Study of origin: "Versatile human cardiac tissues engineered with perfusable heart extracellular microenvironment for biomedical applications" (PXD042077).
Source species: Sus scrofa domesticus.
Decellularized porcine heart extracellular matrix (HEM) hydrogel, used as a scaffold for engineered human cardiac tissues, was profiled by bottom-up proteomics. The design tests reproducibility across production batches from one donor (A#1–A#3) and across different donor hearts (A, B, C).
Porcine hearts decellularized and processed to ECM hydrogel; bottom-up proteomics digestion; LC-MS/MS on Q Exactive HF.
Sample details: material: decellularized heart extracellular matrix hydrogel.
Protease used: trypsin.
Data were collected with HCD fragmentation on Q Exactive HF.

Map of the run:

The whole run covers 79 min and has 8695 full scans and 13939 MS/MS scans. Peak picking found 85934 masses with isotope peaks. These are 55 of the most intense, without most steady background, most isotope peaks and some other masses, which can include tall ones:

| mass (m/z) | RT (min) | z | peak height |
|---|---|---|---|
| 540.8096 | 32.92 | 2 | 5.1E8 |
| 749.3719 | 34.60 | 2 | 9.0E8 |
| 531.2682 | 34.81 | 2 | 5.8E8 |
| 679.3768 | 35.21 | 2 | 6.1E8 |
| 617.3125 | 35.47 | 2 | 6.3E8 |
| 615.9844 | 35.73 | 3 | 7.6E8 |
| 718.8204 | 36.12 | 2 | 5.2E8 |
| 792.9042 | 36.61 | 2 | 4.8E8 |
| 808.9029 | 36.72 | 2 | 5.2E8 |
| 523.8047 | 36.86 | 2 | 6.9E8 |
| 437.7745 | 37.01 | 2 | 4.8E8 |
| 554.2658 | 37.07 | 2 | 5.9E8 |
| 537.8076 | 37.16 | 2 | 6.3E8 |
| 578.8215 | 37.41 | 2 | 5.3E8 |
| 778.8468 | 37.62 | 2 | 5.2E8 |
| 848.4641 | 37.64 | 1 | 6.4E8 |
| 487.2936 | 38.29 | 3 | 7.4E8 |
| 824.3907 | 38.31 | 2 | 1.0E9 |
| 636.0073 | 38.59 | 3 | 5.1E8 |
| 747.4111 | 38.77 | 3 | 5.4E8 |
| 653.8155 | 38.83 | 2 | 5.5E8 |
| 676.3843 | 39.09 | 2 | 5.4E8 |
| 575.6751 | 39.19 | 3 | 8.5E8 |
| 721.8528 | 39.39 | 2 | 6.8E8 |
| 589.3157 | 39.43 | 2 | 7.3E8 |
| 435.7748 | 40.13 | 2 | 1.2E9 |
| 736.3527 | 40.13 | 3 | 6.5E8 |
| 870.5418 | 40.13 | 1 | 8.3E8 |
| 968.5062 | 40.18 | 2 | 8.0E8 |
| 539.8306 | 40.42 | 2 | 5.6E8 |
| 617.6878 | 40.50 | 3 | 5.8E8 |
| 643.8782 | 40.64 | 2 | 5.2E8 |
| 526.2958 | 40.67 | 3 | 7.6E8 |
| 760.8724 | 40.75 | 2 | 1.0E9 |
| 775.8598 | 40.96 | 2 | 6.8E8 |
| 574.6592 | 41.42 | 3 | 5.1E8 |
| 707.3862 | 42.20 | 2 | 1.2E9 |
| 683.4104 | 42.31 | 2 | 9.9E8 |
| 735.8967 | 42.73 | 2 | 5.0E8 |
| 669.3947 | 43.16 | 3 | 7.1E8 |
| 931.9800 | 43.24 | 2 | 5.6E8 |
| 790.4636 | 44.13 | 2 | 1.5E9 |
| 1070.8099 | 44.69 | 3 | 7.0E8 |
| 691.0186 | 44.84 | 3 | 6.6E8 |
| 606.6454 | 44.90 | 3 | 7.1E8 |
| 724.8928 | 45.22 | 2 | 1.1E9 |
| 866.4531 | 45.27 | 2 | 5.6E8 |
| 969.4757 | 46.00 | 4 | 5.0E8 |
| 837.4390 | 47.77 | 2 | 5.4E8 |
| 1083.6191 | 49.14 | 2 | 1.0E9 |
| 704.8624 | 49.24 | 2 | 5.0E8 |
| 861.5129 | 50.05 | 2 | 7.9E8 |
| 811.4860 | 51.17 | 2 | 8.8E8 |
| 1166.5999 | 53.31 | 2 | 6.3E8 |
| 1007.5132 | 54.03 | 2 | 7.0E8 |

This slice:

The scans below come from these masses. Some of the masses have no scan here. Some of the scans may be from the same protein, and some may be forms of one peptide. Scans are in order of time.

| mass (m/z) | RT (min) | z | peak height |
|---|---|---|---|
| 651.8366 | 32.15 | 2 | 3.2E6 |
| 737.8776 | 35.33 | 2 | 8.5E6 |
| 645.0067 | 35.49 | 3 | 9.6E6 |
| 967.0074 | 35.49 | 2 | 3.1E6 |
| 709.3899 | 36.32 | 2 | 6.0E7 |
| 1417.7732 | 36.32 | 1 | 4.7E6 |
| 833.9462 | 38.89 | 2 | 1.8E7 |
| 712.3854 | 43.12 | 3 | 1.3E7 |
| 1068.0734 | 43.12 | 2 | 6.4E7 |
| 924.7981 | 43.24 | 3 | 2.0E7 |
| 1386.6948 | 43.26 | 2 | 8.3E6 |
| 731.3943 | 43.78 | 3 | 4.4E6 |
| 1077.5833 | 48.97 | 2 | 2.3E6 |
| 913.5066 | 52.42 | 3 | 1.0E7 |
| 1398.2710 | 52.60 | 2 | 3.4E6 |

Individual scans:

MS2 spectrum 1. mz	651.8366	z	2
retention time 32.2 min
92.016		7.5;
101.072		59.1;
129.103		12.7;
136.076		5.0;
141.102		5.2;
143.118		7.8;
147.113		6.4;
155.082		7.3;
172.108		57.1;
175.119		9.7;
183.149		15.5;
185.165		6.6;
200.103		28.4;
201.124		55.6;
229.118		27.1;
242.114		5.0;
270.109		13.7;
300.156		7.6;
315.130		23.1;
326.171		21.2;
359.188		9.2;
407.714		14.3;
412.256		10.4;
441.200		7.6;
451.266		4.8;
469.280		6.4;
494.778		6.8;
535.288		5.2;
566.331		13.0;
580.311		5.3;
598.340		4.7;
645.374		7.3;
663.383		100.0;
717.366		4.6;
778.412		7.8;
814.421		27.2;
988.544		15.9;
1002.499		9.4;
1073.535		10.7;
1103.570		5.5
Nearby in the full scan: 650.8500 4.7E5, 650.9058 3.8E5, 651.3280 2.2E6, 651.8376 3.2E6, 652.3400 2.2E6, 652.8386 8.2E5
Best candidate: (cam)-AADPIDPPGPPAK, less likely
From: Titin (A0A8D0P1X1), if the peptide is right
Peak labels: 101.072 a1 | 129.103 y1-H2O | 147.113 y1 | 155.082 int(PG) | 172.108 a2 | 200.103 b2 | 201.124 y2-NH3 | 229.118 int(ID) | 315.130 b3 | 326.171 int(DPI) | 412.256 y4 | 441.200 int(DPID) | 469.280 y5 | 494.778 y10++ | 566.331 y6 | 663.383 y7 | 778.412 y8 | 988.544 y10 | 1103.570 y11

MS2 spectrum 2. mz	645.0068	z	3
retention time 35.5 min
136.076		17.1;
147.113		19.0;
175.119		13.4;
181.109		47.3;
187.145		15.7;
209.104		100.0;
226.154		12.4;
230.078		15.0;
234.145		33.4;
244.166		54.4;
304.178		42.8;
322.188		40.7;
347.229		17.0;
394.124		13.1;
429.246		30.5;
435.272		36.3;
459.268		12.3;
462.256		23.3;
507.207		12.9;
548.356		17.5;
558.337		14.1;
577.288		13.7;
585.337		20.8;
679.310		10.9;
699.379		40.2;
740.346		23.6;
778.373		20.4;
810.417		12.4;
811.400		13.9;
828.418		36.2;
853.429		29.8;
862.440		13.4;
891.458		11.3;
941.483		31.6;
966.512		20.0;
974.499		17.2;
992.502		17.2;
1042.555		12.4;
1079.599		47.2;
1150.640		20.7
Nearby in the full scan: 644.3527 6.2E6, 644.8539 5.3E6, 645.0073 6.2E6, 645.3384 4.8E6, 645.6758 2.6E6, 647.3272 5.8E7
Best candidate: NDTGKYVLTIENGVGQPK, almost certain
From: Titin (A0A8D0P1X1)
Peak labels: 136.076 immonium Y | 147.113 y1 | 226.154 y2-H2O | 230.078 b2 | 244.166 y2 | 429.246 y4 | 462.256 y9-H2O++ | 585.337 y6 | 679.310 b6 | 699.379 y7 | 778.373 b7 | 810.417 y8-H2O | 811.400 y8-NH3 | 828.418 y8 | 891.458 b8 | 974.499 b9-H2O | 992.502 b9 | 1042.555 y10

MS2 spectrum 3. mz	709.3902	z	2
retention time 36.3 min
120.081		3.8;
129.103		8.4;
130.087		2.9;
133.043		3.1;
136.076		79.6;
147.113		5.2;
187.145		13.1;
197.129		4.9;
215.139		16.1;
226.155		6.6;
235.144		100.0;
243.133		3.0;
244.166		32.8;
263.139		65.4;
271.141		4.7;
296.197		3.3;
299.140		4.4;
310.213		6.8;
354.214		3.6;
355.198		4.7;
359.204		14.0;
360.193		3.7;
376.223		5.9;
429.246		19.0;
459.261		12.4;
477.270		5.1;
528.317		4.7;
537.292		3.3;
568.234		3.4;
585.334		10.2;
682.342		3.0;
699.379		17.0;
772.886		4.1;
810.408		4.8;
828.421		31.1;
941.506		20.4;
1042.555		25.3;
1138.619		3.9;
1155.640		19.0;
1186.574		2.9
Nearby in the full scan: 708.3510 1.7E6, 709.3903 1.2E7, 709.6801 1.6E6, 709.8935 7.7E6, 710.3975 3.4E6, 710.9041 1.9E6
Against scan 2, the neutral mass is about 515.23 Da lighter. The peaks in common include scan 2's y1, y2, y4, y6, y7, y8 and y10. Shifted by that mass: that scan's b7 to 263.139 (b2 here), b8 to 376.223 (b3 here), b9 to 477.270 (b4 here).
Best candidate: YVLTIENGVGQPK, almost certain
From: Titin (A0A8D0P1X1)
Peak labels: 129.103 y1-H2O | 130.087 y1-NH3 | 136.076 immonium Y | 147.113 y1 | 187.145 int(LT-CO) | 197.129 int(LT-H2O) | 215.139 int(LT) | 226.155 y2-H2O | 235.144 a2 | 243.133 int(IE) | 244.166 y2 | 263.139 b2 | 271.141 int(NGV) | 354.214 y3-H2O | 355.198 y3-NH3 | 376.223 b3 | 429.246 y4 | 459.261 b4-H2O | 477.270 b4 | 528.317 y5 | 585.334 y6 | 699.379 y7 | 810.408 y8-H2O | 828.421 y8 | 941.506 y9 | 1042.555 y10 | 1138.619 y11-NH3 | 1155.640 y11

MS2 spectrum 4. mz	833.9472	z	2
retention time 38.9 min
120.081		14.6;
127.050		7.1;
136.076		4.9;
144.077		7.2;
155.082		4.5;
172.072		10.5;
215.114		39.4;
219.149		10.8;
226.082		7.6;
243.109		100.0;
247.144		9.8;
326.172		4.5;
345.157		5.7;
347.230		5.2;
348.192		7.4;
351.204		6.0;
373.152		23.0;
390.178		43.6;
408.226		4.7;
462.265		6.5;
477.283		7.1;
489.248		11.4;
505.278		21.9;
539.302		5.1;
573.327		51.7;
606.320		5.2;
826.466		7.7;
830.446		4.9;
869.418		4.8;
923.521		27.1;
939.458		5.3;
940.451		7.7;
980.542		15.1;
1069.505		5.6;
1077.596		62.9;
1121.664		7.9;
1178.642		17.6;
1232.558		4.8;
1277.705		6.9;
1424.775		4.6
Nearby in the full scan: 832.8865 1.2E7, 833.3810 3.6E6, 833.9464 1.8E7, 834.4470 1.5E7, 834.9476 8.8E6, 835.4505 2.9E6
Best candidate: (cam)-NAFVTPGPPGVPEVTK, more likely than not
From: Titin (A0A8D0P1X1), if the peptide is right
Peak labels: 120.081 immonium F | 144.077 a1 | 155.082 int(PG) | 172.072 b1 | 215.114 a2 | 219.149 int(FV-CO) | 226.082 b2-NH3 | 243.109 b2 | 247.144 int(FV) | 326.172 int(VPE) | 347.230 y3 | 348.192 int(FVT) | 351.204 int(PPGV) | 373.152 b3-NH3 | 390.178 b3 | 462.265 y9++ | 489.248 b4 | 505.278 int(PGPPGV) | 539.302 y11++ | 573.327 y5 | 826.466 y8 | 923.521 y9 | 980.542 y10 | 1077.596 y11 | 1178.642 y12 | 1277.705 y13 | 1424.775 y14

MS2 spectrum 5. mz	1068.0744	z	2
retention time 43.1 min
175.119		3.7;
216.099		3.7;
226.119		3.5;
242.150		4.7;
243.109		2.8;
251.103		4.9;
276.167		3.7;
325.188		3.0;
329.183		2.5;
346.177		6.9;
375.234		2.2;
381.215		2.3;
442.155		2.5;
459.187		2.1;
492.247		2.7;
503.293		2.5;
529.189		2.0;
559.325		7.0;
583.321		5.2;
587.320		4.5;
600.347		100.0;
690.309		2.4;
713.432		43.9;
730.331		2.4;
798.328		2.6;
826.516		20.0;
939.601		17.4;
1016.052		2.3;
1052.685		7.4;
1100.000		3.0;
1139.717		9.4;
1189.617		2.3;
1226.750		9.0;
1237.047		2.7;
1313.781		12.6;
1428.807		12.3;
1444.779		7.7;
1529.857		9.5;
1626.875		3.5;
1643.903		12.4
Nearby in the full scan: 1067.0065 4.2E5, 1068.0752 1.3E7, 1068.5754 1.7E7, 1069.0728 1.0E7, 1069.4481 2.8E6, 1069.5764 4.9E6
Best candidate: YSIQNTDSSSLLIIPQVTR, almost certain
From: Titin (A0A8D0P1X1)
Peak labels: 175.119 y1 | 216.099 int(NT) | 226.119 int(PQ) | 242.150 int(IQ) | 243.109 int(QN) | 251.103 b2 | 276.167 y2 | 325.188 int(PQV) | 329.183 int(SIQ) | 346.177 b3-H2O | 375.234 y3 | 459.187 int(QNTD) | 492.247 b4 | 503.293 y4 | 583.321 y5-NH3 | 600.347 y5 | 690.309 b6-NH3 | 713.432 y6 | 826.516 y7 | 939.601 y8 | 1052.685 y9 | 1139.717 y10 | 1226.750 y11 | 1313.781 y12 | 1428.807 y13 | 1529.857 y14 | 1626.875 y15-NH3 | 1643.903 y15

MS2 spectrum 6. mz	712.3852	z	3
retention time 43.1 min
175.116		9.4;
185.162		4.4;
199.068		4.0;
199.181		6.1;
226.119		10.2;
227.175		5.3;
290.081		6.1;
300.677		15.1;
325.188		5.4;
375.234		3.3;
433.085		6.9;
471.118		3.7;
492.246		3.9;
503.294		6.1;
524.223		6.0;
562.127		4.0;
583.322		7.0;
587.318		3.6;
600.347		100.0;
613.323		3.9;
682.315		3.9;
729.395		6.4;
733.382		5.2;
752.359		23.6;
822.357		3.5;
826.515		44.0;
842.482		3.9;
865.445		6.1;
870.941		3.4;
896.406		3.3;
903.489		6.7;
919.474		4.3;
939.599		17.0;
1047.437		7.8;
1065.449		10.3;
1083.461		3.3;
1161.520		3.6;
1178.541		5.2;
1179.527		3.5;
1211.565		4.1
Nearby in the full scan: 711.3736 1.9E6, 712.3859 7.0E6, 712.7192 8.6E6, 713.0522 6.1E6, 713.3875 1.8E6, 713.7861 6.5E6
The same neutral mass as scan 5, at another charge and at about the same time. Recurring here: scan 5's b4, y3, y4, y5, y7 and y8.
Best candidate: YSIQNTDSSSLLIIPQVTR, almost certain
From: Titin (A0A8D0P1X1)
Peak labels: 199.181 int(LL-CO) | 226.119 int(PQ) | 227.175 int(LL) | 300.677 y5++ | 325.188 int(PQV) | 375.234 y3 | 492.246 b4 | 503.294 y4 | 583.322 y5-NH3 | 600.347 y5 | 822.357 b7 | 826.515 y7 | 939.599 y8 | 1065.449 b10-H2O | 1083.461 b10 | 1178.541 b11-H2O | 1179.527 b11-NH3

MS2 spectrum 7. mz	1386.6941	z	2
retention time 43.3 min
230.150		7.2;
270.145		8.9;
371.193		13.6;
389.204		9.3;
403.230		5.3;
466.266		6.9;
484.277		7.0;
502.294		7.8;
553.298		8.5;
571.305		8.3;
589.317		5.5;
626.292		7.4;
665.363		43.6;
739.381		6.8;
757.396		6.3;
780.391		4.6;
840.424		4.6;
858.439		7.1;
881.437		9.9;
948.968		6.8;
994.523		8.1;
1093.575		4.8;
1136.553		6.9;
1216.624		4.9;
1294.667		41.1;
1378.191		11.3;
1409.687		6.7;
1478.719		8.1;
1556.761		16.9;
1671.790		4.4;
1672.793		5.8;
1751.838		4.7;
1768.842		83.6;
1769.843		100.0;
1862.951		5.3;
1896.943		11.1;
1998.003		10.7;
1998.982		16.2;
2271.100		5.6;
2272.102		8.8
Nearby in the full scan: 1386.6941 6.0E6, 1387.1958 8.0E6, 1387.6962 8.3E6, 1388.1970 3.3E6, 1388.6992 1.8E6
Best candidate: TSVTLSWTKPDFDGGSVITDYVVER, almost certain
From: Titin (A0A8D0P1X1)
Peak labels: 230.150 int(TK) | 270.145 b3-H2O | 371.193 b4-H2O | 389.204 b4 | 403.230 y3 | 484.277 b5-H2O | 571.305 b6-H2O | 589.317 b6 | 665.363 y5 | 757.396 b7-H2O | 780.391 y6 | 858.439 b8-H2O | 881.437 y7 | 948.968 y17++ | 994.523 y8 | 1216.624 b11 | 1294.667 y12 | 1378.191 p-NH3++ | 1409.687 y13 | 1478.719 b13 | 1556.761 y14 | 1671.790 y15 | 1672.793 y15 13C | 1768.842 y16 | 1769.843 y16 13C | 1896.943 y17 | 1998.003 y18 | 2271.100 b21 | 2272.102 b21 13C

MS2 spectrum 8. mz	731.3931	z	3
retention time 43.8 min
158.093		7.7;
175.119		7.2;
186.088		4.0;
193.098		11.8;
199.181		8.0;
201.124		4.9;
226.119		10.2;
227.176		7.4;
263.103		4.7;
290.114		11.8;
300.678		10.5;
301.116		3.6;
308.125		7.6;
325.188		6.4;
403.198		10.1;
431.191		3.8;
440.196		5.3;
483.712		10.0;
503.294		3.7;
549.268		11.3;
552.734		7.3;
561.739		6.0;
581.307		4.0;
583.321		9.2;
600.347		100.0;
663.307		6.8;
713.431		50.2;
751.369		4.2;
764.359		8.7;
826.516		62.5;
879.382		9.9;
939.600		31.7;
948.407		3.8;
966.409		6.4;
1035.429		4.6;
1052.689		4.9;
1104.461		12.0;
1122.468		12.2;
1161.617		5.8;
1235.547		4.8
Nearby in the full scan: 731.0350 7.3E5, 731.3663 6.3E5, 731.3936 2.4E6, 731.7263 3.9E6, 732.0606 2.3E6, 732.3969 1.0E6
Relative to scan 5, this peptide measures about 57.02 Da heavier. Shared peaks include that scan's y1, y4, y5, y6, y7, y8 and y9. Shifted by that mass: scan 5's b2 to 308.125, b4 to 549.268.
Best candidate: (cam)-YSIQNTDSSSLLIIPQVTR, more likely than not
From: Titin (A0A8D0P1X1), if the peptide is right
Peak labels: 158.093 y1-NH3 | 175.119 y1 | 193.098 a1 | 199.181 int(LL-CO) | 201.124 int(SI) | 226.119 int(PQ) | 227.176 int(LL) | 290.114 b2-H2O | 300.678 y5++ | 308.125 b2 | 325.188 int(PQV) | 403.198 b3-H2O | 503.294 y4 | 549.268 b4 | 583.321 y5-NH3 | 600.347 y5 | 663.307 b5 | 713.431 y6 | 764.359 b6 | 826.516 y7 | 879.382 b7 | 939.600 y8 | 948.407 b8-H2O | 1052.689 y9 | 1122.468 b10-H2O | 1235.547 b11-H2O

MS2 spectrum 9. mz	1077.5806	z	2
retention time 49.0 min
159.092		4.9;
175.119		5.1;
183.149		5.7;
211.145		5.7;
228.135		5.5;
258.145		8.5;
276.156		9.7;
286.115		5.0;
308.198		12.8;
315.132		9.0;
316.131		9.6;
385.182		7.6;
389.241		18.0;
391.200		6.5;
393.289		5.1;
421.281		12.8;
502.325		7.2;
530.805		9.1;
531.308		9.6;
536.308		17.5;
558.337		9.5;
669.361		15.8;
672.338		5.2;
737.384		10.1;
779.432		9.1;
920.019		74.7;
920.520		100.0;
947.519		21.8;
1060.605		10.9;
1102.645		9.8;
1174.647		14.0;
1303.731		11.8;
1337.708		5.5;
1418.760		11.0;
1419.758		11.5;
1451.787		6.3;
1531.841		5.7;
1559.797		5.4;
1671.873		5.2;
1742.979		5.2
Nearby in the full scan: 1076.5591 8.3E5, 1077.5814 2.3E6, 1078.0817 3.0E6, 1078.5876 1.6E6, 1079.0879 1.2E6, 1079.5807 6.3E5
Best candidate: WEPPLIDGGSPIINYIIEK, almost certain
From: Titin (A0A8D0P1X1)
Peak labels: 159.092 immonium W | 258.145 y2-H2O | 276.156 y2 | 308.198 int(PPL) | 316.131 b2 | 389.241 y3 | 391.200 int(INY) | 421.281 int(PPLI) | 502.325 y4 | 536.308 int(PPLID) | 779.432 y6 | 920.019 y17++ | 920.520 y17++ 13C | 1102.645 y9 | 1303.731 y12 | 1418.760 y13 | 1419.758 y13 13C | 1531.841 y14

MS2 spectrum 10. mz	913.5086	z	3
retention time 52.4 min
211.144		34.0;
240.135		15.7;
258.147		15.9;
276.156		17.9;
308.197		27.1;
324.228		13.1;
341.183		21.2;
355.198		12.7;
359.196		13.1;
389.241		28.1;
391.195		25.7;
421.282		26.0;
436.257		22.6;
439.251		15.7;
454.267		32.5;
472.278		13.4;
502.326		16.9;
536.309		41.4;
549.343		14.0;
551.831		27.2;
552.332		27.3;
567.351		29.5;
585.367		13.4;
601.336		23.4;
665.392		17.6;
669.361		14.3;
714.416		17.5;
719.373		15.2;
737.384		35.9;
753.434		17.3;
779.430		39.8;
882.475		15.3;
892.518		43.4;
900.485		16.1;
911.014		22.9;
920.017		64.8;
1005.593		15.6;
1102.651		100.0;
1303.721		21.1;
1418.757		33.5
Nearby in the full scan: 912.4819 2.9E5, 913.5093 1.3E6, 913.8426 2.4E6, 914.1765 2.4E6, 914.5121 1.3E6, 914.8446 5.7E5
Relative to scan 9, the neutral mass is about 584.36 Da heavier. Shared peaks include that scan's y2, y3, y4, y6, y9, y12, y13 and y17++. Moved by the same mass: scan 9's b2 to 900.485 (b8 here).
Best candidate: GTVTLLWEPPLIDGGSPIINYIIEK, almost certain
From: Titin (A0A8D0P1X1)
Peak labels: 211.144 int(PL) | 240.135 b3-H2O | 258.147 b3 | 276.156 y2 | 308.197 int(PPL) | 324.228 int(PLI) | 341.183 b4-H2O | 355.198 int(GSPI) | 359.196 b4 | 389.241 y3 | 421.282 int(PPLI) | 454.267 b5-H2O | 472.278 b5 | 502.326 y4 | 536.309 int(PPLID) | 551.831 y9++ | 552.332 y9++ 13C | 567.351 b6-H2O | 585.367 b6 | 601.336 int(PIINY) | 665.392 y5 | 714.416 int(PIINYI) | 753.434 b7-H2O | 779.430 y6 | 882.475 b8-H2O | 892.518 y7 | 900.485 b8 | 911.014 y17-H2O++ | 920.017 y17++ | 1005.593 y8 | 1102.651 y9 | 1303.721 y12 | 1418.757 y13

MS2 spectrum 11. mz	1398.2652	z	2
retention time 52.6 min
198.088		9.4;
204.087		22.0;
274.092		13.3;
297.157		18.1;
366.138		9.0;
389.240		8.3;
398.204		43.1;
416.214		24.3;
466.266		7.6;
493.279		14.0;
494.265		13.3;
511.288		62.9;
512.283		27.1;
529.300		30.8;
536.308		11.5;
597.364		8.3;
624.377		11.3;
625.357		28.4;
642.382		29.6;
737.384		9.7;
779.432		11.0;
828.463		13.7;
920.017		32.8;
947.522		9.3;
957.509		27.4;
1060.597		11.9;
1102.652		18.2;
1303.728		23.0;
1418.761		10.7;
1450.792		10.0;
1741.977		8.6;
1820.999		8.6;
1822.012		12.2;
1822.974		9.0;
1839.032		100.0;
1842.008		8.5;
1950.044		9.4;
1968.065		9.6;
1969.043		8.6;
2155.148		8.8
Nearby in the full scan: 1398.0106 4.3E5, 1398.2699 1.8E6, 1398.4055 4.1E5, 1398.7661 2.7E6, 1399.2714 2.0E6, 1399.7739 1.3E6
Best candidate: (cam)-GTVTLLWEPPLIDGGSPIINYIIEK, about even
From: Titin (A0A8D0P1X1), if the peptide is right
Peak labels: 198.088 b2-H2O | 297.157 b3-H2O | 389.240 y3 | 398.204 b4-H2O | 416.214 b4 | 511.288 b5-H2O | 529.300 b5 | 536.308 int(PPLID) | 624.377 b6-H2O | 642.382 b6 | 779.432 y6 | 828.463 b7 | 920.017 y17++ | 957.509 b8 | 1102.652 y9 | 1303.728 y12 | 1418.761 y13 | 1741.977 y16 | 1822.012 y17-NH3 | 1839.032 y17 | 1968.065 y18

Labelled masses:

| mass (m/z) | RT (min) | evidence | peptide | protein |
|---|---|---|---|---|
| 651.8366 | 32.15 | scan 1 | (cam)-AADPIDPPGPPAK (only a guess) | Titin (A0A8D0P1X1), if the peptide is right |
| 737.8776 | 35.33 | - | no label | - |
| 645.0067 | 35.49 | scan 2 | NDTGKYVLTIENGVGQPK | Titin (A0A8D0P1X1) |
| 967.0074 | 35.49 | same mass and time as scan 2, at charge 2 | NDTGKYVLTIENGVGQPK | Titin (A0A8D0P1X1) |
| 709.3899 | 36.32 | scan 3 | YVLTIENGVGQPK | Titin (A0A8D0P1X1) |
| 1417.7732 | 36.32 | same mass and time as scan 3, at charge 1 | YVLTIENGVGQPK | Titin (A0A8D0P1X1) |
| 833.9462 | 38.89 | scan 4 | (cam)-NAFVTPGPPGVPEVTK (uncertain) | Titin (A0A8D0P1X1), if the peptide is right |
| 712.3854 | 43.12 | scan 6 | YSIQNTDSSSLLIIPQVTR | Titin (A0A8D0P1X1) |
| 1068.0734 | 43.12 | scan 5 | YSIQNTDSSSLLIIPQVTR | Titin (A0A8D0P1X1) |
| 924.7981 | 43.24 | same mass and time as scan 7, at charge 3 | TSVTLSWTKPDFDGGSVITDYVVER | Titin (A0A8D0P1X1) |
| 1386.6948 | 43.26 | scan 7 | TSVTLSWTKPDFDGGSVITDYVVER | Titin (A0A8D0P1X1) |
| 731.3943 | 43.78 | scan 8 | (cam)-YSIQNTDSSSLLIIPQVTR (uncertain) | Titin (A0A8D0P1X1), if the peptide is right |
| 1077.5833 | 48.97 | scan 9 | WEPPLIDGGSPIINYIIEK | Titin (A0A8D0P1X1) |
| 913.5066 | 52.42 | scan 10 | GTVTLLWEPPLIDGGSPIINYIIEK | Titin (A0A8D0P1X1) |
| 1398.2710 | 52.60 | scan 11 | (cam)-GTVTLLWEPPLIDGGSPIINYIIEK (only a guess) | Titin (A0A8D0P1X1), if the peptide is right |

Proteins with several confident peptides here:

- Scans 2, 3, 5, 6, 7, 9 and 10: 6 peptides of Titin (A0A8D0P1X1). These scans cover residues 20926-20962, 20988-21012 and 21085-21109 of its 27034 residues. Scans 1, 4, 8 and 11 may belong here too.